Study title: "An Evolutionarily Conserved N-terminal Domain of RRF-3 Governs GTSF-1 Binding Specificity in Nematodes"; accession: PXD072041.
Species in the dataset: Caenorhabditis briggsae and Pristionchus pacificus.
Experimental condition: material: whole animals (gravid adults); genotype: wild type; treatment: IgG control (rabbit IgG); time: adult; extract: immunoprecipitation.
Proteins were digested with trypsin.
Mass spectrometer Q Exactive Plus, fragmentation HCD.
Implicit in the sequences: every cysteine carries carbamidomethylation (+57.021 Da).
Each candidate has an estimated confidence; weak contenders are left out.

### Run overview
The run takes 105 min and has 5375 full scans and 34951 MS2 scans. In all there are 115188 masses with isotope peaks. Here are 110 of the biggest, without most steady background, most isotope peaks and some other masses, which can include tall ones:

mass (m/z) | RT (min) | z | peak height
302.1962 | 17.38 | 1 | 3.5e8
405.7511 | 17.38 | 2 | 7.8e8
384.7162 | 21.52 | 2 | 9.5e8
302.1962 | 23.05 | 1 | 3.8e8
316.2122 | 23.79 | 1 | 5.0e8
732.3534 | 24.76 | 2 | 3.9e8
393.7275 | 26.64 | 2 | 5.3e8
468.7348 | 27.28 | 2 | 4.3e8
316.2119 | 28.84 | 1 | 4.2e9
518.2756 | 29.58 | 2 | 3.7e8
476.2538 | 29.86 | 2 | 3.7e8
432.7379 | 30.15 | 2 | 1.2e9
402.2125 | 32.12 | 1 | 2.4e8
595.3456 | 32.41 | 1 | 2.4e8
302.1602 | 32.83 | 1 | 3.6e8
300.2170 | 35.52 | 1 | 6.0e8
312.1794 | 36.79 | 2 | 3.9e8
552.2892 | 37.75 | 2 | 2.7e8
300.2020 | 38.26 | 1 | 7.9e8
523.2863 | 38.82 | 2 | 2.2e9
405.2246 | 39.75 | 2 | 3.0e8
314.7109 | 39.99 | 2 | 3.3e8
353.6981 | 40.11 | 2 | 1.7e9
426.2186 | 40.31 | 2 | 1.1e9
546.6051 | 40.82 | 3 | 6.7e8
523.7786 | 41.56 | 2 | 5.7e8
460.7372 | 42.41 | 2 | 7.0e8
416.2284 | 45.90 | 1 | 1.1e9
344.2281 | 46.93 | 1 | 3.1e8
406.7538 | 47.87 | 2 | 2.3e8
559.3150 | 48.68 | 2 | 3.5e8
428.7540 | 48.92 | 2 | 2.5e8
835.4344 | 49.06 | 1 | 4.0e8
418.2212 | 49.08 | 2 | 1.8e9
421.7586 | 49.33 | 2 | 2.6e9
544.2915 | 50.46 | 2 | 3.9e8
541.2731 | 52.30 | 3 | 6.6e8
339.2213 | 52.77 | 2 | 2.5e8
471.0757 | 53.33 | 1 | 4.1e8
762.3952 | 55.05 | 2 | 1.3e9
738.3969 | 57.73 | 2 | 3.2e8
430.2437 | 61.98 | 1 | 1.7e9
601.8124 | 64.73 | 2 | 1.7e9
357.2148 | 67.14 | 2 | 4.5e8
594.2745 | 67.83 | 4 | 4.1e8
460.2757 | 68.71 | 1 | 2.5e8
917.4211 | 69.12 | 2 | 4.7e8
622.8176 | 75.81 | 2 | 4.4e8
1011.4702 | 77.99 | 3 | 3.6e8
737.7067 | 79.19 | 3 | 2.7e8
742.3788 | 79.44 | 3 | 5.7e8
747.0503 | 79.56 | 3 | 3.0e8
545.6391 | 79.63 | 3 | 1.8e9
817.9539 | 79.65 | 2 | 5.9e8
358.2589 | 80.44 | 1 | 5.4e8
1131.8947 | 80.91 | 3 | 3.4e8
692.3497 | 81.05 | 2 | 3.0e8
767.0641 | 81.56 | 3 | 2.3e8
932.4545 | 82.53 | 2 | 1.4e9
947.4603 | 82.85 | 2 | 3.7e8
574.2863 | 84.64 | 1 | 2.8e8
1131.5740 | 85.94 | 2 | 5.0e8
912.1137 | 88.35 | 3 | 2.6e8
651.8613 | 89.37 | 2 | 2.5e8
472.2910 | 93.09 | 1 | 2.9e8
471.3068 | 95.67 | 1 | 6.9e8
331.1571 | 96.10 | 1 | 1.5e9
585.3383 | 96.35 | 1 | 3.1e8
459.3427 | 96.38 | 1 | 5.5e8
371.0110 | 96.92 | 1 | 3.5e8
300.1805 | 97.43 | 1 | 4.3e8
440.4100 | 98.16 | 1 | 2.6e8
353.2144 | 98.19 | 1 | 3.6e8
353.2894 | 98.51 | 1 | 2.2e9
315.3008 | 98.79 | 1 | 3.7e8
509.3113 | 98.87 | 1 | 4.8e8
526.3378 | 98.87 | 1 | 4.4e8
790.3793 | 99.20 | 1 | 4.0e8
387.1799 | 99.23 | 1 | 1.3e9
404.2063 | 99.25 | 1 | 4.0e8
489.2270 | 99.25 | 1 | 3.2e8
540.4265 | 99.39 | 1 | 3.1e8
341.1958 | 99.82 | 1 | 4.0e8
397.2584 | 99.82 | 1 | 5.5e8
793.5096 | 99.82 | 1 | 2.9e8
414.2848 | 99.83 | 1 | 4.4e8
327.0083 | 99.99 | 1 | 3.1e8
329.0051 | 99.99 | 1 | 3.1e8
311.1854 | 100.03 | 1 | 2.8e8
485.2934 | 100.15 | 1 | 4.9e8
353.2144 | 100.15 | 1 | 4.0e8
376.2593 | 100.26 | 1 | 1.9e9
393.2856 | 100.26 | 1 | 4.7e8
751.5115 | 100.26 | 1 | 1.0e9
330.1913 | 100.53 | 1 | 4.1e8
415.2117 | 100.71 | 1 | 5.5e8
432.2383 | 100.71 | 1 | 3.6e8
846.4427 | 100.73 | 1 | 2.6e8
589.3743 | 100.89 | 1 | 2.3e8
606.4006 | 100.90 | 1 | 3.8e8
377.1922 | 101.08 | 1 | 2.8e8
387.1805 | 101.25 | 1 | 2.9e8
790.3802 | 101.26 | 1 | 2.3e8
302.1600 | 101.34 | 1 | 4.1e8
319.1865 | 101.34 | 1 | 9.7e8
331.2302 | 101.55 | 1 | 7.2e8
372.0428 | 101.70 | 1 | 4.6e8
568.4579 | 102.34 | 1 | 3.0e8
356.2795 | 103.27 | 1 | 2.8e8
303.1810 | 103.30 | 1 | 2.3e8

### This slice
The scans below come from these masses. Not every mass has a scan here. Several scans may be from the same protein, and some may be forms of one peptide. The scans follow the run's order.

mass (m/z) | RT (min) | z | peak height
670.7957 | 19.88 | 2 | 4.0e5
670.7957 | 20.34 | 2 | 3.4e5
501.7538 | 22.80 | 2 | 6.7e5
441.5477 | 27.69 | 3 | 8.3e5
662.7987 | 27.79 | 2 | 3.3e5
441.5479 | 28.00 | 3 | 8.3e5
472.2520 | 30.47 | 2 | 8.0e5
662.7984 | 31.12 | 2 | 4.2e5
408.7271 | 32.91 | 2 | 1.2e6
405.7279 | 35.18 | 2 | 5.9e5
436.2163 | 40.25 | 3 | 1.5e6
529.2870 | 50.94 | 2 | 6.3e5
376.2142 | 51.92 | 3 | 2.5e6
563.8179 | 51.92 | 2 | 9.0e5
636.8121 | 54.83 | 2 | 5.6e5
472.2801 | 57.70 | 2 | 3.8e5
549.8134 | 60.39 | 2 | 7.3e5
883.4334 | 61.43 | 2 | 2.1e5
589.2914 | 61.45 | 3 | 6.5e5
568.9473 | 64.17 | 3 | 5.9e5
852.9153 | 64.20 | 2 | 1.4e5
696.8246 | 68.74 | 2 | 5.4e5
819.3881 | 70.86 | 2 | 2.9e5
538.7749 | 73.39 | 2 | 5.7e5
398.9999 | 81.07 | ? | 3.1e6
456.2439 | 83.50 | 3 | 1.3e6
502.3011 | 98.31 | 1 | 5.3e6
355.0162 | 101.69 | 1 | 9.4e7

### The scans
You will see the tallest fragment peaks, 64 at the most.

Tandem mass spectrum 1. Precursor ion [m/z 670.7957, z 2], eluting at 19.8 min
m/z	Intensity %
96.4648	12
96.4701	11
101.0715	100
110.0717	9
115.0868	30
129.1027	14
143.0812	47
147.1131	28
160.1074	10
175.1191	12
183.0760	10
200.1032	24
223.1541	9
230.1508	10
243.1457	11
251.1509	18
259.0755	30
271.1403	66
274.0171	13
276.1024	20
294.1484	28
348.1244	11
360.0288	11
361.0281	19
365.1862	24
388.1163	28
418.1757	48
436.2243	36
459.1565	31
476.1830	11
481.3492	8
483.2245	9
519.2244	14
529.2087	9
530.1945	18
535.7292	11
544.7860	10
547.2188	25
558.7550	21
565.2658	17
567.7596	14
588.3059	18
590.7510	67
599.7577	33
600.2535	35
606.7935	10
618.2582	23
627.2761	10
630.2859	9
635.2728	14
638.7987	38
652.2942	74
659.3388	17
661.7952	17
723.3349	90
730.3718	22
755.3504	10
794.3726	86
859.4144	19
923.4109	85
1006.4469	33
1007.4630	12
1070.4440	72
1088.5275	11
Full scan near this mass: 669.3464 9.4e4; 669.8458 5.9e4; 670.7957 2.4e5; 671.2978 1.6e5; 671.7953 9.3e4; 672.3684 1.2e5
Putative peptide: AAQM(ox)EAASEAAM(ox)K
Certainty: confident
Source protein: Mesencephalic astrocyte-derived neurotrophic factor homolog (WBGene00109284, A0A2A6BYP7, Pristionchus pacificus)
Fragment annotation: 101.0715 [immonium Q]; 115.0868 [a2]; 129.1027 [y1-H2O]; 143.0812 [b2]; 147.1131 [y1]; 200.1032 [int AQ]; 230.1508 [y2-CH4SO]; 243.1457 [a3]; 271.1403 [b3]; 276.1024 [int QM(ox)]; 294.1484 [y2]; 348.1244 [int M(ox)EA]; 365.1862 [y3]; 418.1757 [b4]; 436.2243 [y4]; 476.1830 [int AQM(ox)E]; 519.2244 [a5]; 529.2087 [b5-H2O]; 530.1945 [b5-NH3]; 535.7292 [y10^2]; 547.2188 [b5]; 565.2658 [y5]; 567.7596 [y11-CH4SO^2]; 590.7510 [y11-H2O^2]; 599.7577 [y11^2]; 618.2582 [b6]; 635.2728 [y12^2]; 638.7987 [prec-CH4SO^2]; 652.2942 [y6]; 659.3388 [y7-CH4SO]; 661.7952 [prec-H2O^2]; 723.3349 [y7]; 730.3718 [y8-CH4SO]; 794.3726 [y8]; 859.4144 [y9-CH4SO]; 923.4109 [y9]; 1006.4469 [y10-CH4SO]; 1070.4440 [y10]

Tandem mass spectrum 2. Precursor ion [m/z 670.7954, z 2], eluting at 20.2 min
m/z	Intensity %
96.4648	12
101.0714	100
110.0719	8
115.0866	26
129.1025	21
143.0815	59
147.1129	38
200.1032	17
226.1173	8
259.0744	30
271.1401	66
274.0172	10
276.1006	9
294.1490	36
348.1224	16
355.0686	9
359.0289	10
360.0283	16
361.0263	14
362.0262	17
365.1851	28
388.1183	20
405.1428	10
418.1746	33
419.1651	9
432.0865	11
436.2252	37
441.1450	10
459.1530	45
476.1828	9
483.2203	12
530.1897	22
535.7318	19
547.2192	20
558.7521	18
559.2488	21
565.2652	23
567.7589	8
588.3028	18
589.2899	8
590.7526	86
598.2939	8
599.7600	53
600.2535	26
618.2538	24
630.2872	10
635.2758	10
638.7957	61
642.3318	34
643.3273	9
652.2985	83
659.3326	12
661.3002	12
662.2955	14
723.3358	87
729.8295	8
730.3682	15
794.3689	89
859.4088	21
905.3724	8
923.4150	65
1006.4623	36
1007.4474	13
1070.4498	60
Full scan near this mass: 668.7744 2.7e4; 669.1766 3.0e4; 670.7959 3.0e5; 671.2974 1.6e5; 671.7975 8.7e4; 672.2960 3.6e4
The same precursor as scan 1 and at about the same time. The peaks in common include that scan's y6, y7, y8, y9, y10, y10^2, y11^2 and y12^2.
Putative peptide: AAQM(ox)EAASEAAM(ox)K
Certainty: confident
Source protein: Mesencephalic astrocyte-derived neurotrophic factor homolog (WBGene00109284, A0A2A6BYP7, Pristionchus pacificus)
Fragment annotation: 101.0714 [immonium Q]; 115.0866 [a2]; 129.1025 [y1-H2O]; 143.0815 [b2]; 147.1129 [y1]; 200.1032 [int AQ]; 271.1401 [b3]; 276.1006 [int QM(ox)]; 294.1490 [y2]; 348.1224 [int M(ox)EA]; 365.1851 [y3]; 405.1428 [int QM(ox)E]; 418.1746 [b4]; 436.2252 [y4]; 476.1828 [int AQM(ox)E]; 483.2203 [b5-CH4SO]; 530.1897 [b5-NH3]; 535.7318 [y10^2]; 547.2192 [b5]; 565.2652 [y5]; 567.7589 [y11-CH4SO^2]; 588.3028 [y6-CH4SO]; 590.7526 [y11-H2O^2]; 599.7600 [y11^2]; 618.2538 [b6]; 635.2758 [y12^2]; 638.7957 [prec-CH4SO^2]; 652.2985 [y6]; 659.3326 [y7-CH4SO]; 723.3358 [y7]; 730.3682 [y8-CH4SO]; 794.3689 [y8]; 905.3724 [b9]; 923.4150 [y9]; 1070.4498 [y10]

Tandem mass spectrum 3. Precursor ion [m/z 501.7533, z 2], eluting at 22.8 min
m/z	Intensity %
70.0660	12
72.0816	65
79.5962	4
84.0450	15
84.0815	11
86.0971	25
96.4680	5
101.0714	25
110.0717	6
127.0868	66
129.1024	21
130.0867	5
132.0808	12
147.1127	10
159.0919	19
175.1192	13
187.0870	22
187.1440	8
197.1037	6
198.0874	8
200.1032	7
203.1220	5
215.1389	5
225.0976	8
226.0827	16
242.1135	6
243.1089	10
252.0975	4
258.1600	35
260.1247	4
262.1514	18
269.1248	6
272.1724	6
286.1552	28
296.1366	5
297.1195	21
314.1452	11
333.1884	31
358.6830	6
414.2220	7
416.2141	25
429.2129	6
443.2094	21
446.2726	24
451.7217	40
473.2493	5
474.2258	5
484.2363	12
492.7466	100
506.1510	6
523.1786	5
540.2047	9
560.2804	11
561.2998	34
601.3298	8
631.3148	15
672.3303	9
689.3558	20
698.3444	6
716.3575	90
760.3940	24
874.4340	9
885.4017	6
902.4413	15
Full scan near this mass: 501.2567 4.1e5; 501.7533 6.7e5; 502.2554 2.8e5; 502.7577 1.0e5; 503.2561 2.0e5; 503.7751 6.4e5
Putative peptide: QNAQDLASR
Certainty: confident
Source protein: Anc-1 (WBGene00104091, A0A2A6BUU7, Pristionchus pacificus)
Fragment annotation: 84.0450 [immonium Q-NH3]; 86.0971 [immonium L/I]; 101.0714 [a1]; 175.1192 [y1]; 200.1032 [int AQ]; 225.0976 [b2-H2O]; 226.0827 [b2-NH3]; 243.1089 [b2]; 262.1514 [y2]; 296.1366 [b3-H2O]; 297.1195 [b3-NH3]; 314.1452 [b3]; 333.1884 [y3]; 429.2129 [y8-NH3^2]; 446.2726 [y4]; 492.7466 [prec-H2O^2]; 540.2047 [b5-NH3]; 561.2998 [y5]; 672.3303 [y6-NH3]; 689.3558 [y6]; 760.3940 [y7]; 874.4340 [y8]

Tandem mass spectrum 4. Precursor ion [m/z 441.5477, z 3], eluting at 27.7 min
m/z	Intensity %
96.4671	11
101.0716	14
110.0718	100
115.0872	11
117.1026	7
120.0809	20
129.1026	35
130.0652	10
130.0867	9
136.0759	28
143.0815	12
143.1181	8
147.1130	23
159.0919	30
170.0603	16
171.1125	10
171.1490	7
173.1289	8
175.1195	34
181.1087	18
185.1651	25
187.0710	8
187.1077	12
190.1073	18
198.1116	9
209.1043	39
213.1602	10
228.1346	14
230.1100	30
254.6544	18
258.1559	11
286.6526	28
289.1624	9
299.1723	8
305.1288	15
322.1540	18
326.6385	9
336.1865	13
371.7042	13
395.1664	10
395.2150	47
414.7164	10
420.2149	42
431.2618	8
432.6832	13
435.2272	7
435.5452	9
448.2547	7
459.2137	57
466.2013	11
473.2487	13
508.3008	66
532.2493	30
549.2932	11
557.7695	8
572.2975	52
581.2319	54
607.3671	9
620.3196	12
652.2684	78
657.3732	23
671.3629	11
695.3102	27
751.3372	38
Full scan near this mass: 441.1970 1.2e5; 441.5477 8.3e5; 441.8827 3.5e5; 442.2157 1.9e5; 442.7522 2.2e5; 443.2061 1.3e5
Putative peptide: HAADADAVIHM(ox)R
Certainty: confident
Source protein: Mesencephalic astrocyte-derived neurotrophic factor homolog (WBGene00109284, A0A2A6BYP7, Pristionchus pacificus)
Fragment annotation: 110.0718 [immonium H]; 115.0872 [int AA-CO]; 143.0815 [int AA]; 143.1181 [int AV-CO]; 171.1125 [int AV]; 175.1195 [y1]; 181.1087 [a2]; 185.1651 [int VI-CO]; 187.0710 [int AD]; 198.1116 [y3-CH4SO^2]; 209.1043 [b2]; 213.1602 [int VI]; 230.1100 [y3^2]; 254.6544 [y4-CH4SO^2]; 258.1559 [y2-CH4SO]; 286.6526 [y4^2]; 305.1288 [y2-NH3]; 322.1540 [y2]; 326.6385 [b7^2]; 336.1865 [y5^2]; 371.7042 [y6^2]; 395.1664 [b4]; 395.2150 [y3-CH4SO]; 420.2149 [y7-H2O^2]; 435.5452 [prec-H2O^3]; 459.2137 [y3]; 466.2013 [b5]; 508.3008 [y4-CH4SO]; 557.7695 [y10^2]; 572.2975 [y4]; 581.2319 [b6]; 607.3671 [y5-CH4SO]; 652.2684 [b7]; 671.3629 [y5]; 751.3372 [b8]

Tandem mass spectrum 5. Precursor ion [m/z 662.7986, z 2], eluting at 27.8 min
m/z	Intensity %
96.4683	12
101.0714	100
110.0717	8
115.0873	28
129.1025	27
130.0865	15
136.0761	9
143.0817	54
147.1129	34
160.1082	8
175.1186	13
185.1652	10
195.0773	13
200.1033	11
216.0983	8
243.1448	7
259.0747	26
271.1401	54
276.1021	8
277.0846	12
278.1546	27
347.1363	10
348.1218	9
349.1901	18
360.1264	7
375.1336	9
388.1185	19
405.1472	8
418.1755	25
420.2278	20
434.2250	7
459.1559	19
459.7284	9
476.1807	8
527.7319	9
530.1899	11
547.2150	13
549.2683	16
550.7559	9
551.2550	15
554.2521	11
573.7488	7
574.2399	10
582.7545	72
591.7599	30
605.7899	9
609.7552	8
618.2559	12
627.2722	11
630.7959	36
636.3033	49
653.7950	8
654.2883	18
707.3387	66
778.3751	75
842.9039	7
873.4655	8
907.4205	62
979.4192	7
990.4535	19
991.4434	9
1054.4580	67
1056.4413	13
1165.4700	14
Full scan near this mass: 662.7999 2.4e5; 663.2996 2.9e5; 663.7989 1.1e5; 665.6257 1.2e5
Relative to scan 2, this peptide measures about 15.99 Da lighter. Recurring here: that scan's b2, b3, b4, b5, b6 and y1. Moved by the same mass: scan 2's y2 to 278.1546, y3 to 349.1901, y4 to 420.2278, y5 to 549.2683, y6 to 636.3033.
Putative peptide: AAQM(ox)EAASEAAMK
Certainty: confident
Source protein: Mesencephalic astrocyte-derived neurotrophic factor homolog (WBGene00109284, A0A2A6BYP7, Pristionchus pacificus)
Fragment annotation: 101.0714 [immonium Q]; 115.0873 [a2]; 129.1025 [y1-H2O]; 130.0865 [y1-NH3]; 143.0817 [b2]; 147.1129 [y1]; 200.1033 [int AQ]; 243.1448 [a3]; 259.0747 [int M(ox)E-H2O]; 271.1401 [b3]; 276.1021 [int QM(ox)]; 277.0846 [int M(ox)E]; 278.1546 [y2]; 347.1363 [int AQM(ox)]; 348.1218 [int M(ox)EA]; 349.1901 [y3]; 405.1472 [int QM(ox)E]; 418.1755 [b4]; 420.2278 [y4]; 476.1807 [int AQM(ox)E]; 527.7319 [y10^2]; 530.1899 [b5-NH3]; 547.2150 [b5]; 549.2683 [y5]; 582.7545 [y11-H2O^2]; 591.7599 [y11^2]; 618.2559 [b6]; 630.7959 [prec-CH4SO^2]; 636.3033 [y6]; 653.7950 [prec-H2O^2]; 654.2883 [prec-NH3^2]; 707.3387 [y7]; 778.3751 [y8]; 907.4205 [y9]; 990.4535 [y10-CH4SO]; 1054.4580 [y10]

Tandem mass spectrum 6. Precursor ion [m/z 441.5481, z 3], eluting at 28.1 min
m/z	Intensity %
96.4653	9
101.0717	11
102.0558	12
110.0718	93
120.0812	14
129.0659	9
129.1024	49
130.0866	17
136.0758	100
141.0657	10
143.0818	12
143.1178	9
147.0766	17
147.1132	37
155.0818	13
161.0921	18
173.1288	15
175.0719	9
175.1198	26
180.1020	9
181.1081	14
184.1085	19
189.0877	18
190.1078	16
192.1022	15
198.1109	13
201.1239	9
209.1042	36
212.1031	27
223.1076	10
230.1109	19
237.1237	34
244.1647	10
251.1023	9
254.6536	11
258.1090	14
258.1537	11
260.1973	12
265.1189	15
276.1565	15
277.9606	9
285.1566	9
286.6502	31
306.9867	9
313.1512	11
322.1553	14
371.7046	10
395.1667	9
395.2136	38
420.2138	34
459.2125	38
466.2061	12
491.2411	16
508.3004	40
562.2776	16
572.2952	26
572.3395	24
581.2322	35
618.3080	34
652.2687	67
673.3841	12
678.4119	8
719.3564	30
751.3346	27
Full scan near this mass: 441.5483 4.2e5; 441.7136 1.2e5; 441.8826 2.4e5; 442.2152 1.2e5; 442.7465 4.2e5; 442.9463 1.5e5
The same precursor as scan 4 and at about the same time. Shared peaks include scan 4's b8, y1, y2, y3, y3^2, y4, y4^2 and y6^2.
Putative peptide: HAADADAVIHM(ox)R
Certainty: confident
Source protein: Mesencephalic astrocyte-derived neurotrophic factor homolog (WBGene00109284, A0A2A6BYP7, Pristionchus pacificus)
Fragment annotation: 110.0718 [immonium H]; 175.1198 [y1]; 181.1081 [a2]; 198.1109 [y3-CH4SO^2]; 209.1042 [b2]; 230.1109 [y3^2]; 254.6536 [y4-CH4SO^2]; 258.1090 [int AAD]; 258.1537 [y2-CH4SO]; 286.6502 [y4^2]; 322.1553 [y2]; 371.7046 [y6^2]; 395.1667 [b4]; 395.2136 [y3-CH4SO]; 420.2138 [y7-H2O^2]; 459.2125 [y3]; 466.2061 [b5]; 508.3004 [y4-CH4SO]; 572.2952 [y4]; 581.2322 [b6]; 652.2687 [b7]; 751.3346 [b8]

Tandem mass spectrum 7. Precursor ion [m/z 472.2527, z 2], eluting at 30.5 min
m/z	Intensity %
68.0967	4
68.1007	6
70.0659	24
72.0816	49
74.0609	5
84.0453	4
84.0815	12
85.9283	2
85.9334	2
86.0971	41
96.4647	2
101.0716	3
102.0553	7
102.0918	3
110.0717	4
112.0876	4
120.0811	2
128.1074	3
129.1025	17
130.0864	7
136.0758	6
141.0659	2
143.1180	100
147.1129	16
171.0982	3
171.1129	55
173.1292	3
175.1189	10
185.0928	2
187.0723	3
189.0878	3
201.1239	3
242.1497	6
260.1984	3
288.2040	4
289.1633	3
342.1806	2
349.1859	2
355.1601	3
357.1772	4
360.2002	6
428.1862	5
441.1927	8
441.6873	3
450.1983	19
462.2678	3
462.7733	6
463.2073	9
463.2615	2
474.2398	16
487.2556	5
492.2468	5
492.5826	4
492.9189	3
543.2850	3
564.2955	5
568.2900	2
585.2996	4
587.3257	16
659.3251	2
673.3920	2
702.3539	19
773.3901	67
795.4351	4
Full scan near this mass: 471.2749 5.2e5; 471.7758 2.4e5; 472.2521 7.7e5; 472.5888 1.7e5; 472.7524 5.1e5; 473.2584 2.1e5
Putative peptide: AVADLNANR
Certainty: confident
Source protein: Uncharacterized protein (WBGene00100589, A0A2A6BN50, Pristionchus pacificus)
Fragment annotation: 72.0816 [immonium V]; 86.0971 [immonium L/I]; 112.0876 [immonium R-NH3]; 143.1180 [a2]; 171.1129 [b2]; 175.1189 [y1]; 187.0723 [int AD]; 242.1497 [b3]; 289.1633 [y2]; 357.1772 [b4]; 360.2002 [y3]; 474.2398 [y4]; 587.3257 [y5]; 702.3539 [y6]; 773.3901 [y7]

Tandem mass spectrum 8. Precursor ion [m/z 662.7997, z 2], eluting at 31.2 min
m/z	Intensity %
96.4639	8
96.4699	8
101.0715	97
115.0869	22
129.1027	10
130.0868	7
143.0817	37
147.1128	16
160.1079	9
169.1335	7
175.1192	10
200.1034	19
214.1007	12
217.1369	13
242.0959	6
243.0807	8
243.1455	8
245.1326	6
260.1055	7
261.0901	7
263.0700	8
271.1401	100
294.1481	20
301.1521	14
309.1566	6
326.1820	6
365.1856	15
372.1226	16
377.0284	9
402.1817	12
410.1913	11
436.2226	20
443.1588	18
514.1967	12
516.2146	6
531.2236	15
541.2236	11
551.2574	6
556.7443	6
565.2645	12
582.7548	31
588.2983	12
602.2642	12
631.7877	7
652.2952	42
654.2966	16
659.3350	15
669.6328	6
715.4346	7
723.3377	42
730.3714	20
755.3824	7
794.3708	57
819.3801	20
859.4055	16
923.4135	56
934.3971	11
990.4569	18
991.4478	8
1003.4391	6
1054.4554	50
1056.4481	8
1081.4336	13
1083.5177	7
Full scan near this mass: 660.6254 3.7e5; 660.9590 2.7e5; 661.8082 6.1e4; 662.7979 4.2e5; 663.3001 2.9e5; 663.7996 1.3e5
Same precursor as scan 5, but 3 min later. A modification may sit on another residue here, which would move the fragments between the two sites. Shared peaks include scan 5's b2, b3, y1 and y10.
Putative peptide: AAQMEAASEAAM(ox)K
Certainty: confident
Source protein: Mesencephalic astrocyte-derived neurotrophic factor homolog (WBGene00109284, A0A2A6BYP7, Pristionchus pacificus)
Fragment annotation: 101.0715 [immonium Q]; 115.0869 [a2]; 129.1027 [y1-H2O]; 130.0868 [y1-NH3]; 143.0817 [b2]; 147.1128 [y1]; 200.1034 [int AQ]; 243.0807 [int ME-H2O]; 243.1455 [a3]; 260.1055 [int QM]; 261.0901 [int ME]; 271.1401 [b3]; 294.1481 [y2]; 365.1856 [y3]; 402.1817 [b4]; 436.2226 [y4]; 514.1967 [b5-NH3]; 531.2236 [b5]; 565.2645 [y5]; 582.7548 [y11-H2O^2]; 588.2983 [y6-CH4SO]; 602.2642 [b6]; 652.2952 [y6]; 659.3350 [y7-CH4SO]; 723.3377 [y7]; 730.3714 [y8-CH4SO]; 794.3708 [y8]; 923.4135 [y9]; 990.4569 [y10-CH4SO]; 1054.4554 [y10]

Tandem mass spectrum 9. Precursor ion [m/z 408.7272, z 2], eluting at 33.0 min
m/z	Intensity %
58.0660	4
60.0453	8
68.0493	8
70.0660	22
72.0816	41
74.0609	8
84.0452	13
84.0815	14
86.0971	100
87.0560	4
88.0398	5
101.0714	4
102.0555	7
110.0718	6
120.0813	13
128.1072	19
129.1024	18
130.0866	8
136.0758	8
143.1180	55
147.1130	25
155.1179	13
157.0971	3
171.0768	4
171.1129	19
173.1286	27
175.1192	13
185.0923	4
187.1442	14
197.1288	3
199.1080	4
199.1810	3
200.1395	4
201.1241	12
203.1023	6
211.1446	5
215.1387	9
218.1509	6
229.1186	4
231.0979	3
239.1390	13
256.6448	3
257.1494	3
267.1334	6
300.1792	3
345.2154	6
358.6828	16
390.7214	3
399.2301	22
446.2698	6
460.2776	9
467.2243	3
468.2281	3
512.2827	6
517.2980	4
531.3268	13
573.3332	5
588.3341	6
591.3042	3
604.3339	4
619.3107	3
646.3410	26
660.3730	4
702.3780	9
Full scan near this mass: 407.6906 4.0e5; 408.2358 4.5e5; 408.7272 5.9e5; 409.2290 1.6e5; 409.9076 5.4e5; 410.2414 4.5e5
Putative peptide: AVEDALAK
Certainty: probable
Source protein: Anc-1 (WBGene00104091, A0A2A6BUU7, Pristionchus pacificus)
Fragment annotation: 72.0816 [immonium V]; 84.0452 [immonium E-H2O]; 84.0815 [immonium K-NH3]; 86.0971 [immonium L/I]; 88.0398 [immonium D]; 102.0555 [immonium E]; 129.1024 [y1-H2O]; 130.0866 [y1-NH3]; 143.1180 [a2]; 147.1130 [y1]; 171.1129 [b2]; 200.1395 [y2-H2O]; 201.1241 [y2-NH3]; 218.1509 [y2]; 229.1186 [int VE]; 517.2980 [y5]; 646.3410 [y6]

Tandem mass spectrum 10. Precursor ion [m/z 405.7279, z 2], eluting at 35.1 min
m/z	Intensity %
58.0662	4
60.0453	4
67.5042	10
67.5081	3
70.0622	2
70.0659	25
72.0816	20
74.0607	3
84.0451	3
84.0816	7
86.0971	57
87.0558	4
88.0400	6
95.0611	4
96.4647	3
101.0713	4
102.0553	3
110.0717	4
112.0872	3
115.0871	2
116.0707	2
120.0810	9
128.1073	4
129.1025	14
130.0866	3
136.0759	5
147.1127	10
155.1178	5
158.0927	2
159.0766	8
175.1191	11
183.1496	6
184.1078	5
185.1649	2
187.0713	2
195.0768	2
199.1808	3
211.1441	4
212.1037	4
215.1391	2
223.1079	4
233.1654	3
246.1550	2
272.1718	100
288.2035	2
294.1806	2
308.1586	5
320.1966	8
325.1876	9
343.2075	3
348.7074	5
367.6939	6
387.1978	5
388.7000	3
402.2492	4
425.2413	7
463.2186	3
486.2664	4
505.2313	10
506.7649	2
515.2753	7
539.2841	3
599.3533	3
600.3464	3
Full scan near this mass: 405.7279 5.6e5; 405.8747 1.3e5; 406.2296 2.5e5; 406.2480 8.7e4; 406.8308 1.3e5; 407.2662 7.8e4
Putative peptide: NPIVDPR
Certainty: confident
Source protein: Uncharacterized protein (WBGene00100589, A0A2A6BN50, Pristionchus pacificus)
Fragment annotation: 70.0659 [immonium P]; 72.0816 [immonium V]; 86.0971 [immonium L/I]; 87.0558 [a1]; 88.0400 [immonium D]; 112.0872 [immonium R-NH3]; 158.0927 [y1-NH3]; 175.1191 [y1]; 183.1496 [int PI-CO]; 184.1078 [a2]; 195.0768 [b2-NH3]; 211.1441 [int PI]; 212.1037 [b2]; 272.1718 [y2]; 308.1586 [b3-NH3]; 325.1876 [b3]; 348.7074 [y6^2]; 387.1978 [y3]; 425.2413 [int PIVD]; 486.2664 [y4]; 539.2841 [b5]; 599.3533 [y5]

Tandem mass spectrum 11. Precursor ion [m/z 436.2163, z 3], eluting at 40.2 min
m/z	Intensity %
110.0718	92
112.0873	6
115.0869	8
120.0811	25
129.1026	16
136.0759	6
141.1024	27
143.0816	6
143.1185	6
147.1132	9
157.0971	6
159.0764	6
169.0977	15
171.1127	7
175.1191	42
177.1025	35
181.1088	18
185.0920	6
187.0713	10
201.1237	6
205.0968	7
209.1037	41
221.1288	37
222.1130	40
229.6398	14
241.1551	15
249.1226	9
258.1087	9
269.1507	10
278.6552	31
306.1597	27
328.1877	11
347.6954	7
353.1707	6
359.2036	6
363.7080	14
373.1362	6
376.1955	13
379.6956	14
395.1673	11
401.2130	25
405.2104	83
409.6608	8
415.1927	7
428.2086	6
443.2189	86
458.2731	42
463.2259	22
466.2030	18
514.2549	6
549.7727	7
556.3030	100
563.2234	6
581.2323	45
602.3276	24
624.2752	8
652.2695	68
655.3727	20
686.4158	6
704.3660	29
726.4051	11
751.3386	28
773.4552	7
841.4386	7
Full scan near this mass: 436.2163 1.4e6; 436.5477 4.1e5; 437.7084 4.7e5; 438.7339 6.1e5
Compared with scan 4, this peptide measures about 15.99 Da lighter. Shared peaks include scan 4's b2, b4, b5, b6, b7, b8 and y1. Shifted by that mass, divided by the ion's charge: scan 4's y2 to 306.1597, y3 to 443.2189, y3^2 to 222.1130, y4 to 556.3030, y4^2 to 278.6552.
Putative peptide: HAADADAVIHMR
Certainty: confident
Source protein: Mesencephalic astrocyte-derived neurotrophic factor homolog (WBGene00109284, A0A2A6BYP7, Pristionchus pacificus)
Fragment annotation: 110.0718 [immonium H]; 112.0873 [immonium R-NH3]; 115.0869 [int AA-CO]; 143.0816 [int AA]; 143.1185 [int AV-CO]; 159.0764 [int AD-CO]; 171.1127 [int AV]; 175.1191 [y1]; 181.1088 [a2]; 187.0713 [int AD]; 209.1037 [b2]; 222.1130 [y3^2]; 258.1087 [int AAD]; 278.6552 [y4^2]; 306.1597 [y2]; 328.1877 [y5^2]; 363.7080 [y6^2]; 373.1362 [int ADAD]; 395.1673 [b4]; 443.2189 [y3]; 466.2030 [b5]; 514.2549 [y9^2]; 549.7727 [y10^2]; 556.3030 [y4]; 563.2234 [b6-H2O]; 581.2323 [b6]; 624.2752 [a7]; 652.2695 [b7]; 655.3727 [y5]; 726.4051 [y6]; 751.3386 [b8]; 841.4386 [y7]

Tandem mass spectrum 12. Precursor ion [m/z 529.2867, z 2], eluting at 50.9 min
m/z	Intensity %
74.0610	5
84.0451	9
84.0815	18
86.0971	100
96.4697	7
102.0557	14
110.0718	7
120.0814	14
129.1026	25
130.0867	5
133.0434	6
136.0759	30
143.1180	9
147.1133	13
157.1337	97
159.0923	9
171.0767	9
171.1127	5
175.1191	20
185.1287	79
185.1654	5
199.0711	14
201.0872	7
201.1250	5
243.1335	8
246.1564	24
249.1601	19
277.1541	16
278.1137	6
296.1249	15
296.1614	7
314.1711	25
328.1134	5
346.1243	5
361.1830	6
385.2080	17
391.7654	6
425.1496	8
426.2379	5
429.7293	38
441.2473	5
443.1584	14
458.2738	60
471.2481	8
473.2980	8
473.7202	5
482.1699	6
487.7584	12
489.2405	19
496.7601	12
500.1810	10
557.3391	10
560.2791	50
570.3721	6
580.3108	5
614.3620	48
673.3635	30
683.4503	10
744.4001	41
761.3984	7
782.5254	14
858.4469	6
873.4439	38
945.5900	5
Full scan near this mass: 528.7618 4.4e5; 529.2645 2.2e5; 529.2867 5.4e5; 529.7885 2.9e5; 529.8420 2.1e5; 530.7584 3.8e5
Putative peptide: ALEALAQDAR
Certainty: confident
Source protein: Anc-1 (WBGene00104091, A0A2A6BUU7, Pristionchus pacificus)
Fragment annotation: 84.0451 [immonium E-H2O]; 86.0971 [immonium L/I]; 102.0557 [immonium E]; 157.1337 [a2]; 175.1191 [y1]; 185.1287 [b2]; 201.0872 [int EA]; 243.1335 [int LE]; 246.1564 [y2]; 296.1614 [b3-H2O]; 314.1711 [b3]; 361.1830 [y3]; 385.2080 [b4]; 489.2405 [y4]; 560.2791 [y5]; 673.3635 [y6]; 744.4001 [y7]; 873.4439 [y8]

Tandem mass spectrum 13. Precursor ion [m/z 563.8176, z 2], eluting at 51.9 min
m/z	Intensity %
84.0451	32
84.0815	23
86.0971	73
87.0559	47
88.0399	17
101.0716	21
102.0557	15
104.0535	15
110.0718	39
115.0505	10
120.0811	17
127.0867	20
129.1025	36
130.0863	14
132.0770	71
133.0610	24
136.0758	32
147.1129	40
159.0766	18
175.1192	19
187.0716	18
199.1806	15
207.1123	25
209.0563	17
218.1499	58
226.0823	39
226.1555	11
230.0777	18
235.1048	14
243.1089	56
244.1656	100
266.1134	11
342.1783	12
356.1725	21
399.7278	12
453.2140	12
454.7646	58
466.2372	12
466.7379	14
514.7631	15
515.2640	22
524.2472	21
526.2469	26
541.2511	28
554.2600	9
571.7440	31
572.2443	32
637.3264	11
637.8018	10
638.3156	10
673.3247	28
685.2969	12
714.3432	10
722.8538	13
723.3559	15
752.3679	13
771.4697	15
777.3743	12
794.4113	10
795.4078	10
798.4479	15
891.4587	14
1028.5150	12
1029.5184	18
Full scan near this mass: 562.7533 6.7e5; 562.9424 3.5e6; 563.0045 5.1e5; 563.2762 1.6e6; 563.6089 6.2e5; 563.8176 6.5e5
Putative peptide: FAHALETLPK
Certainty: probable
Source protein: T-complex protein 1 subunit theta (cct-8, A8X6I9, Caenorhabditis briggsae)
Fragment annotation: 84.0451 [immonium E-H2O]; 84.0815 [immonium K-NH3]; 86.0971 [immonium L/I]; 102.0557 [immonium E]; 110.0718 [immonium H]; 120.0811 [immonium F]; 129.1025 [y1-H2O]; 130.0863 [y1-NH3]; 147.1129 [y1]; 226.1555 [y2-H2O]; 244.1656 [y2]; 356.1725 [b3]; 454.7646 [y8^2]; 752.3679 [b7-H2O]; 771.4697 [y7]

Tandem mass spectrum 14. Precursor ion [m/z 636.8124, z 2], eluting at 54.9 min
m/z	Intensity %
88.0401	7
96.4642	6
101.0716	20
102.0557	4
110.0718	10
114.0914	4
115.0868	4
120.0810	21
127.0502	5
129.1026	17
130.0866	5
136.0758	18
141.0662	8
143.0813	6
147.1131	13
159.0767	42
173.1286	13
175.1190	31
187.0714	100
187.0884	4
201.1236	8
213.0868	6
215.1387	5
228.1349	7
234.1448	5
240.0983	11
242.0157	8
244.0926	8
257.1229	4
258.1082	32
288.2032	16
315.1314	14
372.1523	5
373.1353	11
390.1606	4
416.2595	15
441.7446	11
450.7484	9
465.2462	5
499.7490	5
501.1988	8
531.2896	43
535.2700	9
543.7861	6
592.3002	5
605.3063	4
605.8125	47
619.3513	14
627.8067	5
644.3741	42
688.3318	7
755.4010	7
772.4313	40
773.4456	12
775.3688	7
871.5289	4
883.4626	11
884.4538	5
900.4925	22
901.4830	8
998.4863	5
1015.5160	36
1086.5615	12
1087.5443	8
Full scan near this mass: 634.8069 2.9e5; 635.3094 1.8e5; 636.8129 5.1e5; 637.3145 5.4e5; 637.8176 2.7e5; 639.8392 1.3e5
Putative peptide: DAADQQLDQLR
Certainty: confident
Source protein: Anc-1 (WBGene00104091, A0A2A6BUU7, Pristionchus pacificus)
Fragment annotation: 88.0401 [a1]; 101.0716 [immonium Q]; 115.0868 [int AA-CO]; 143.0813 [int AA]; 159.0767 [a2]; 175.1190 [y1]; 187.0714 [b2]; 240.0983 [b3-H2O]; 244.0926 [int DQ]; 257.1229 [int QQ]; 258.1082 [b3]; 288.2032 [y2]; 315.1314 [int ADQ]; 372.1523 [int DQQ]; 373.1353 [b4]; 416.2595 [y3]; 441.7446 [y7-H2O^2]; 450.7484 [y7^2]; 499.7490 [y8-NH3^2]; 501.1988 [b5]; 531.2896 [y4]; 535.2700 [y9-NH3^2]; 543.7861 [y9^2]; 627.8067 [prec-H2O^2]; 644.3741 [y5]; 755.4010 [y6-NH3]; 772.4313 [y6]; 883.4626 [y7-NH3]; 900.4925 [y7]; 998.4863 [y8-NH3]; 1015.5160 [y8]; 1086.5615 [y9]

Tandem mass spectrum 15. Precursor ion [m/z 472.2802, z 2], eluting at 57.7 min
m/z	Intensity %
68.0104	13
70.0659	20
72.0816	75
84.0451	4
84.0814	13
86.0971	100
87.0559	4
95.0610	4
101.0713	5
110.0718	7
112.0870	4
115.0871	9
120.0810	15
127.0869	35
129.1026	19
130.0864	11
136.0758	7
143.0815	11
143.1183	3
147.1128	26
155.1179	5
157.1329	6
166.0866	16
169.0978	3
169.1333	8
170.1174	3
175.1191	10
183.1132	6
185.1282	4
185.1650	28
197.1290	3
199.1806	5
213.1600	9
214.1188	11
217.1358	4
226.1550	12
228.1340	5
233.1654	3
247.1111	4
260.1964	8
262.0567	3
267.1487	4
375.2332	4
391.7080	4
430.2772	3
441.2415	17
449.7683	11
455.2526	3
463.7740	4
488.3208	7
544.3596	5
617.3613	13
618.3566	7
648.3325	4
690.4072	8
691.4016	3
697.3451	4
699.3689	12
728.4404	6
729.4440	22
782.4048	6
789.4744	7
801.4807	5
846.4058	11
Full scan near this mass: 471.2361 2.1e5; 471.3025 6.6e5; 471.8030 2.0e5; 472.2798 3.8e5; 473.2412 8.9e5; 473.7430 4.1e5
Putative peptide: AAALEIVTR
Certainty: possible
Source protein: Pad-1 (WBGene00275601, A0A2A6BTH2, Pristionchus pacificus), if the peptide is right
Fragment annotation: 72.0816 [immonium V]; 84.0451 [immonium E-H2O]; 86.0971 [immonium L/I]; 112.0870 [immonium R-NH3]; 115.0871 [a2]; 143.0815 [b2]; 175.1191 [y1]; 214.1188 [b3]; 375.2332 [y3]; 463.7740 [prec-NH3^2]; 488.3208 [y4]; 617.3613 [y5]; 801.4807 [y7]

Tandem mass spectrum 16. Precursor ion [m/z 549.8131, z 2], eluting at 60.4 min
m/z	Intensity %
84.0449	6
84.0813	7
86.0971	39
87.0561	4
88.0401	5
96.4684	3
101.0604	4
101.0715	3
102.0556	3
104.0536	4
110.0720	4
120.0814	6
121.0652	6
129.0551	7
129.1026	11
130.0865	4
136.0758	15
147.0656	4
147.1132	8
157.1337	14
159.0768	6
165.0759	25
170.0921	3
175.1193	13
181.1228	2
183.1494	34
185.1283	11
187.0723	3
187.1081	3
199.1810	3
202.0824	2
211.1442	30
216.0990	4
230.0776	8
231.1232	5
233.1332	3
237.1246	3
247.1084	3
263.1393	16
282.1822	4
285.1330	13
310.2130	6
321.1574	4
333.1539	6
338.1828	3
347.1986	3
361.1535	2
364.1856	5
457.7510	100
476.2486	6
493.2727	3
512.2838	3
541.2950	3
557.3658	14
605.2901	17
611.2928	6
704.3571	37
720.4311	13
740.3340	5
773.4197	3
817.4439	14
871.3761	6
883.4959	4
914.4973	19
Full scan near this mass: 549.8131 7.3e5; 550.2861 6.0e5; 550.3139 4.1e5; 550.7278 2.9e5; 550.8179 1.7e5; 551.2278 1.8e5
Putative peptide: LAPLVEEATR
Certainty: confident
Source protein: Anc-1 (WBGene00104091, A0A2A6BUU7, Pristionchus pacificus)
Fragment annotation: 84.0449 [immonium E-H2O]; 86.0971 [immonium L/I]; 102.0556 [immonium E]; 157.1337 [a2]; 175.1193 [y1]; 183.1494 [int PL-CO]; 185.1283 [b2]; 211.1442 [int PL]; 282.1822 [b3]; 310.2130 [int PLV]; 457.7510 [y8^2]; 476.2486 [y4]; 493.2727 [y9^2]; 541.2950 [prec-NH3^2]; 605.2901 [y5]; 704.3571 [y6]; 817.4439 [y7]; 914.4973 [y8]

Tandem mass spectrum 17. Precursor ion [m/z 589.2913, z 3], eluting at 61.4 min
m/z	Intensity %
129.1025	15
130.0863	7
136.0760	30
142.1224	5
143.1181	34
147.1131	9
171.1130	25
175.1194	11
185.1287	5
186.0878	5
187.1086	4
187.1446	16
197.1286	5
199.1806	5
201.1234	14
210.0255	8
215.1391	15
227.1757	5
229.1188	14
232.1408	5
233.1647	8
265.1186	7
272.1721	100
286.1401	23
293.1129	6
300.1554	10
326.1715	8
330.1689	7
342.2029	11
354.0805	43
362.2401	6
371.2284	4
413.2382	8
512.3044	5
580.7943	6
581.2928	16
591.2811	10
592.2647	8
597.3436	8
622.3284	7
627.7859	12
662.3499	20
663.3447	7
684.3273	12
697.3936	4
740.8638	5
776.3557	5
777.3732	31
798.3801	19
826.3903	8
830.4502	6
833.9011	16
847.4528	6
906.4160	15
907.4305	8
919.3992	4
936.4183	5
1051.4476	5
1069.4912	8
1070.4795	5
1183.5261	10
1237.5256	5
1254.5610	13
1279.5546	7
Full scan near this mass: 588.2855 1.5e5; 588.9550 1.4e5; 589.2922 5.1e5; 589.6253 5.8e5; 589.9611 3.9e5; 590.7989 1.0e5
Putative peptide: VADLLANYEN(deam)GAGDSKK
Certainty: confident
Source protein: Mesencephalic astrocyte-derived neurotrophic factor homolog (WBGene00109284, A0A2A6BYP7, Pristionchus pacificus)
Fragment annotation: 129.1025 [y1-H2O]; 130.0863 [y1-NH3]; 136.0760 [immonium Y]; 143.1181 [a2]; 147.1131 [y1]; 171.1130 [b2]; 185.1287 [int LA]; 186.0878 [int AN]; 199.1806 [int LL-CO]; 201.1234 [int DL-CO]; 227.1757 [int LL]; 229.1188 [int DL]; 265.1186 [int YE-CO]; 286.1401 [b3]; 293.1129 [int YE]; 300.1554 [int ADL]; 342.2029 [int DLL]; 362.2401 [y3]; 413.2382 [int ADLL]; 512.3044 [b5]; 592.2647 [y11^2]; 627.7859 [y12^2]; 662.3499 [y7]; 684.3273 [y13^2]; 697.3936 [b7]; 740.8638 [y14^2]; 777.3732 [y8]; 798.3801 [y15^2]; 833.9011 [y16^2]; 906.4160 [y9]; 1069.4912 [y10]; 1183.5261 [y11]; 1237.5256 [y12-NH3]; 1254.5610 [y12]

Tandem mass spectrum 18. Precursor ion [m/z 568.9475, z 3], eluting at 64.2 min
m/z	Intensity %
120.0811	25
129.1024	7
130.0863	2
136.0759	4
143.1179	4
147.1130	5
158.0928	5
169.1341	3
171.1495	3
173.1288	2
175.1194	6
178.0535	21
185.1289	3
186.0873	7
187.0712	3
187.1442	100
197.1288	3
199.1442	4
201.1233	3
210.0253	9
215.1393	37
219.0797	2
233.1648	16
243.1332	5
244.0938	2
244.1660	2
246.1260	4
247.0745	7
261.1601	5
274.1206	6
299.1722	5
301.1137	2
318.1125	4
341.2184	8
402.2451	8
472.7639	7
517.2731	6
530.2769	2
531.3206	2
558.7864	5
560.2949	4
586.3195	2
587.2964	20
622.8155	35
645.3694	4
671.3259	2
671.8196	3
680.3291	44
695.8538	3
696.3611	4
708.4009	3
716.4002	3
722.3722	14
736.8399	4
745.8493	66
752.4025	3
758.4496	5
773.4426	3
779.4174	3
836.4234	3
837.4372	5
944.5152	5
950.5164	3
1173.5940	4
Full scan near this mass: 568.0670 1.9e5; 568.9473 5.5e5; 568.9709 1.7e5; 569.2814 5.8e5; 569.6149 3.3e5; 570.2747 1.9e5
Putative peptide: TLMDAGGDGELKDLNR
Certainty: confident
Source protein: Mesencephalic astrocyte-derived neurotrophic factor homolog (WBGene00109284, A0A2A6BYP7, Pristionchus pacificus)
Fragment annotation: 158.0928 [y1-NH3]; 175.1194 [y1]; 186.0873 [int AGG]; 187.0712 [int DA]; 187.1442 [a2]; 197.1288 [b2-H2O]; 215.1393 [b2]; 219.0797 [int MD-CO]; 243.1332 [int EL]; 244.0938 [int DAG]; 247.0745 [int MD]; 301.1137 [int DAGG]; 318.1125 [int MDA]; 402.2451 [y3]; 472.7639 [y8^2]; 517.2731 [y4]; 530.2769 [y9^2]; 558.7864 [y10^2]; 587.2964 [y11^2]; 622.8155 [y12^2]; 645.3694 [y5]; 671.3259 [y13-H2O^2]; 671.8196 [y13-NH3^2]; 680.3291 [y13^2]; 736.8399 [y14-H2O^2]; 745.8493 [y14^2]; 758.4496 [y6]; 944.5152 [y8]; 1173.5940 [y11]

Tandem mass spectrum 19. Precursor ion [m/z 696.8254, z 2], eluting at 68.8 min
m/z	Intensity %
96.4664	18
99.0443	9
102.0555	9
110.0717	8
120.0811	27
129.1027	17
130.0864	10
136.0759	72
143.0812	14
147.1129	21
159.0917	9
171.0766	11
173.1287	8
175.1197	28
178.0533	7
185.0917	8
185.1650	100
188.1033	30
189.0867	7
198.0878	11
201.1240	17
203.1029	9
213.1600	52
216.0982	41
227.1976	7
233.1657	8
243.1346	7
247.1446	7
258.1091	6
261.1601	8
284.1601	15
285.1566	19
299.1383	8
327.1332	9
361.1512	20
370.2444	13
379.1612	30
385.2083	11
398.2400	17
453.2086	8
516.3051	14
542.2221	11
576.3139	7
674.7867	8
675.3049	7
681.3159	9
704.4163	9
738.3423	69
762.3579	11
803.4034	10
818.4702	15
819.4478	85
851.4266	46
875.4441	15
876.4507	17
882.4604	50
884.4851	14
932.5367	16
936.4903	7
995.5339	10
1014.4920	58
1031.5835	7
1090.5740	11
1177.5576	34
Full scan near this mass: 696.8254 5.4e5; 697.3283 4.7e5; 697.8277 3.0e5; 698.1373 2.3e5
Putative peptide: NTYYIGEVYDR
Certainty: confident
Source protein: Regulator of microtubule dynamics protein 1 (WBGene00101952, A0A2A6C530, Pristionchus pacificus)
Fragment annotation: 102.0555 [immonium E]; 136.0759 [immonium Y]; 175.1197 [y1]; 188.1033 [a2]; 198.0878 [b2-H2O]; 216.0982 [b2]; 361.1512 [b3-H2O]; 379.1612 [b3]; 453.2086 [y3]; 542.2221 [b4]; 681.3159 [y5]; 738.3423 [y6]; 851.4266 [y7]; 1014.4920 [y8]; 1177.5576 [y9]

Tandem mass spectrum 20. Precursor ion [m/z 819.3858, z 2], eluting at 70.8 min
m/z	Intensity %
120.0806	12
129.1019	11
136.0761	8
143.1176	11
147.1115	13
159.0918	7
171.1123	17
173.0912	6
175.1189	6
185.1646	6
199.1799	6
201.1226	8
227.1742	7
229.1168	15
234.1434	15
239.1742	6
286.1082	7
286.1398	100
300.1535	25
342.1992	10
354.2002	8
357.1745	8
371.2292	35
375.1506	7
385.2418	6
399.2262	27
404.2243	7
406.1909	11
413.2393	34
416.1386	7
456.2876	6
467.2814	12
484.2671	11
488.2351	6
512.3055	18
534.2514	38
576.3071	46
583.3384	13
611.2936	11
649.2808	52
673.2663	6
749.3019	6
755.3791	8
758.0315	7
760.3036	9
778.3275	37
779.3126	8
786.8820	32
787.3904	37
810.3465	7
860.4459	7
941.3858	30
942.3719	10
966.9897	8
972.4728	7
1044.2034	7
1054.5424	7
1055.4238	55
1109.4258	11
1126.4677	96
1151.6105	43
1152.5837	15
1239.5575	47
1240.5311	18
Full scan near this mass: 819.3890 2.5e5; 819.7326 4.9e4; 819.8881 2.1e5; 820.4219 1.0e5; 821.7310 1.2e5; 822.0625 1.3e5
Compared with scan 17, this peptide measures about 128.10 Da lighter. Recurring here: scan 17's b2, b3, b5 and y1. Moved by the same mass: that scan's y3 to 234.1434 (y2 here), y7 to 534.2514 (y6 here), y8 to 649.2808 (y7 here), y9 to 778.3275 (y8 here), y10 to 941.3858 (y9 here).
Putative peptide: VADLLANYEN(deam)GAGDSK
Certainty: confident
Source protein: Mesencephalic astrocyte-derived neurotrophic factor homolog (WBGene00109284, A0A2A6BYP7, Pristionchus pacificus)
Fragment annotation: 129.1019 [y1-H2O]; 136.0761 [immonium Y]; 143.1176 [a2]; 147.1115 [y1]; 171.1123 [b2]; 199.1799 [int LL-CO]; 201.1226 [int DL-CO]; 227.1742 [int LL]; 229.1168 [int DL]; 234.1434 [y2]; 286.1398 [b3]; 300.1535 [int ADL]; 342.1992 [int DLL]; 371.2292 [a4]; 399.2262 [b4]; 406.1909 [y4]; 413.2393 [int ADLL]; 512.3055 [b5]; 534.2514 [y6]; 583.3384 [b6]; 649.2808 [y7]; 760.3036 [y8-H2O]; 778.3275 [y8]; 860.4459 [b8]; 941.3858 [y9]; 972.4728 [b9-NH3]; 1055.4238 [y10]; 1109.4258 [y11-NH3]; 1126.4677 [y11]; 1239.5575 [y12]

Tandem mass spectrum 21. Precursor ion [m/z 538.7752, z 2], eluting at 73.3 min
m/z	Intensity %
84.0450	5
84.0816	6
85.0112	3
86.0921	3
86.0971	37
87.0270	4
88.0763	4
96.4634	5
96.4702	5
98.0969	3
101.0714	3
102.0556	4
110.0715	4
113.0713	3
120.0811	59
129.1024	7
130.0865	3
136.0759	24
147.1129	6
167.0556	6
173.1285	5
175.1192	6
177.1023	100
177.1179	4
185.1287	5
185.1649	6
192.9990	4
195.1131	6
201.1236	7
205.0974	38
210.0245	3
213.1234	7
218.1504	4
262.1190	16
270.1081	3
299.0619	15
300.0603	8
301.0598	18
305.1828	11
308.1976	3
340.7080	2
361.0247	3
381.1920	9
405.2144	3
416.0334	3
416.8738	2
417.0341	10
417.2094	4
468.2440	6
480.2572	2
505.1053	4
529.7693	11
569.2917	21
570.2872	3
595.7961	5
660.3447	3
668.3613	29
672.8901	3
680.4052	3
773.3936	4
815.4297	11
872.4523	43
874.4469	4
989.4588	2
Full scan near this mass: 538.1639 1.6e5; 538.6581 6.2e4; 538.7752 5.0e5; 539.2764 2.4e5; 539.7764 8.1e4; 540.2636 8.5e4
Putative peptide: GFGFVTYSAK
Certainty: confident
Source protein: Hrp-1 (WBGene00115910, A0A2A6BER3, Pristionchus pacificus)
Fragment annotation: 84.0816 [immonium K-NH3]; 120.0811 [immonium F]; 129.1024 [y1-H2O]; 130.0865 [y1-NH3]; 136.0759 [immonium Y]; 147.1129 [y1]; 177.1023 [a2]; 201.1236 [y2-NH3]; 205.0974 [b2]; 218.1504 [y2]; 262.1190 [b3]; 305.1828 [y3]; 405.2144 [int GFVT]; 468.2440 [y4]; 529.7693 [prec-H2O^2]; 569.2917 [y5]; 668.3613 [y6]; 815.4297 [y7]; 872.4523 [y8]

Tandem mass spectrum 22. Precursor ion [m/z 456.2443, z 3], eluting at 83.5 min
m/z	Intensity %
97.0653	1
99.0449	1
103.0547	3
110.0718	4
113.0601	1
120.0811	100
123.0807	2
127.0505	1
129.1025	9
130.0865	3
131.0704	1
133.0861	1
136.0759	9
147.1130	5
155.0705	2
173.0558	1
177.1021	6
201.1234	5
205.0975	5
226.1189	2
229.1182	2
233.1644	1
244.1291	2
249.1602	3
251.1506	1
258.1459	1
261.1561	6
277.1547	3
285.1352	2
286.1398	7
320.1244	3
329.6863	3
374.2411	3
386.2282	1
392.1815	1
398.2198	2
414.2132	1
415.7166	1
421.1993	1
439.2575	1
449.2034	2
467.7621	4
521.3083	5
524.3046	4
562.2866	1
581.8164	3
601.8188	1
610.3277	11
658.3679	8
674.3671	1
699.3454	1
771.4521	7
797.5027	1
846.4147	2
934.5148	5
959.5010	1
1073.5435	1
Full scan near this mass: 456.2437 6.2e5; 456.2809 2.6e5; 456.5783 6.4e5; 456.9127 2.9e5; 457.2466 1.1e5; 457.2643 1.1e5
Putative peptide: FGDLYLHFLNK
Certainty: confident
Source protein: T-complex protein 1 subunit theta (cct-8, A8X6I9, Caenorhabditis briggsae)
Fragment annotation: 110.0718 [immonium H]; 120.0811 [immonium F]; 129.1025 [y1-H2O]; 130.0865 [y1-NH3]; 136.0759 [immonium Y]; 147.1130 [y1]; 173.0558 [int GD]; 177.1021 [a2]; 201.1234 [int DL-CO]; 205.0975 [b2]; 229.1182 [int DL]; 244.1291 [y2-NH3]; 249.1602 [int LY-CO]; 251.1506 [int LH]; 261.1561 [y2]; 277.1547 [int LY]; 285.1352 [int HF]; 286.1398 [int GDL]; 320.1244 [b3]; 329.6863 [y5^2]; 374.2411 [y3]; 386.2282 [y6^2]; 392.1815 [int DLY]; 398.2198 [int LHF]; 414.2132 [int YLH]; 449.2034 [int GDLY]; 467.7621 [y7^2]; 521.3083 [y4]; 524.3046 [y8^2]; 581.8164 [y9^2]; 601.8188 [y10-NH3^2]; 610.3277 [y10^2]; 658.3679 [y5]; 771.4521 [y6]; 846.4147 [b7]; 934.5148 [y7]

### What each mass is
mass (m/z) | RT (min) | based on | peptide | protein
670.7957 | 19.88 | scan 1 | AAQM(ox)EAASEAAM(ox)K | Mesencephalic astrocyte-derived neurotrophic factor homolog (A0A2A6BYP7)
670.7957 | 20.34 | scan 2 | AAQM(ox)EAASEAAM(ox)K | Mesencephalic astrocyte-derived neurotrophic factor homolog (A0A2A6BYP7)
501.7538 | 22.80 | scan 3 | QNAQDLASR | Anc-1 (A0A2A6BUU7)
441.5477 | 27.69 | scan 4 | HAADADAVIHM(ox)R | Mesencephalic astrocyte-derived neurotrophic factor homolog (A0A2A6BYP7)
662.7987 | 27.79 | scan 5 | AAQM(ox)EAASEAAMK | Mesencephalic astrocyte-derived neurotrophic factor homolog (A0A2A6BYP7)
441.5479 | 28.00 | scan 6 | HAADADAVIHM(ox)R | Mesencephalic astrocyte-derived neurotrophic factor homolog (A0A2A6BYP7)
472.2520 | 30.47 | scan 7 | AVADLNANR | Uncharacterized protein (A0A2A6BN50)
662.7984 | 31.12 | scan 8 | AAQMEAASEAAM(ox)K | Mesencephalic astrocyte-derived neurotrophic factor homolog (A0A2A6BYP7)
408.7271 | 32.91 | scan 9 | AVEDALAK | Anc-1 (A0A2A6BUU7)
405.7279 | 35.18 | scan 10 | NPIVDPR | Uncharacterized protein (A0A2A6BN50)
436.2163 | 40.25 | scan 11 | HAADADAVIHMR | Mesencephalic astrocyte-derived neurotrophic factor homolog (A0A2A6BYP7)
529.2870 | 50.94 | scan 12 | ALEALAQDAR | Anc-1 (A0A2A6BUU7)
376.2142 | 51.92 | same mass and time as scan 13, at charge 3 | FAHALETLPK | cct-8
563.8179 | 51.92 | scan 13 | FAHALETLPK | cct-8
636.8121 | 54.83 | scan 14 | DAADQQLDQLR | Anc-1 (A0A2A6BUU7)
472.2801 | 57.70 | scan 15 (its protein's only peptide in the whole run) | AAALEIVTR (uncertain) | Pad-1 (A0A2A6BTH2), if the peptide is right (rests on one peptide)
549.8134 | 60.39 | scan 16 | LAPLVEEATR | Anc-1 (A0A2A6BUU7)
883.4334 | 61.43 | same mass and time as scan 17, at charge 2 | VADLLANYEN(deam)GAGDSKK | Mesencephalic astrocyte-derived neurotrophic factor homolog (A0A2A6BYP7)
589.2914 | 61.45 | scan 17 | VADLLANYEN(deam)GAGDSKK | Mesencephalic astrocyte-derived neurotrophic factor homolog (A0A2A6BYP7)
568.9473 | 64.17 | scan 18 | TLMDAGGDGELKDLNR | Mesencephalic astrocyte-derived neurotrophic factor homolog (A0A2A6BYP7)
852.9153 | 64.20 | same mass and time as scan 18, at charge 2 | TLMDAGGDGELKDLNR | Mesencephalic astrocyte-derived neurotrophic factor homolog (A0A2A6BYP7)
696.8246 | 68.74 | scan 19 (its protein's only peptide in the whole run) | NTYYIGEVYDR | Regulator of microtubule dynamics protein 1 (A0A2A6C530) (rests on one peptide)
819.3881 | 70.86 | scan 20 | VADLLANYEN(deam)GAGDSK | Mesencephalic astrocyte-derived neurotrophic factor homolog (A0A2A6BYP7)
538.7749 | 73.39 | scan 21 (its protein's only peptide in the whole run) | GFGFVTYSAK | Hrp-1 (A0A2A6BER3) (rests on one peptide)
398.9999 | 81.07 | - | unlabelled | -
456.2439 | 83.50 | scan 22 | FGDLYLHFLNK | cct-8
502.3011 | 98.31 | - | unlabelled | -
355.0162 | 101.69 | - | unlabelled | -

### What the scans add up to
- Scans 1, 2, 4, 5, 6, 8, 11, 17, 18 and 20: 5 peptides of Mesencephalic astrocyte-derived neurotrophic factor homolog (WBGene00109284, A0A2A6BYP7, Pristionchus pacificus). These scans cover residues 379-390, 421-433, 444-459 and 492-508 of its 510 residues.
- Scans 3, 9, 12, 14 and 16: 5 peptides of Anc-1 (WBGene00104091, A0A2A6BUU7, Pristionchus pacificus). These scans cover residues 3447-3455, 3475-3482, 3789-3798, 3859-3868 and 3941-3951 of its 14410 residues.
- Scans 7 and 10: 2 peptides of Uncharacterized protein (WBGene00100589, A0A2A6BN50, Pristionchus pacificus). These scans cover residues 63-69 and 136-144 of its 266 residues.
- Scans 13 and 22: 2 peptides of T-complex protein 1 subunit theta (cct-8, A8X6I9, Caenorhabditis briggsae). These scans cover residues 297-307 and 441-450 of its 548 residues.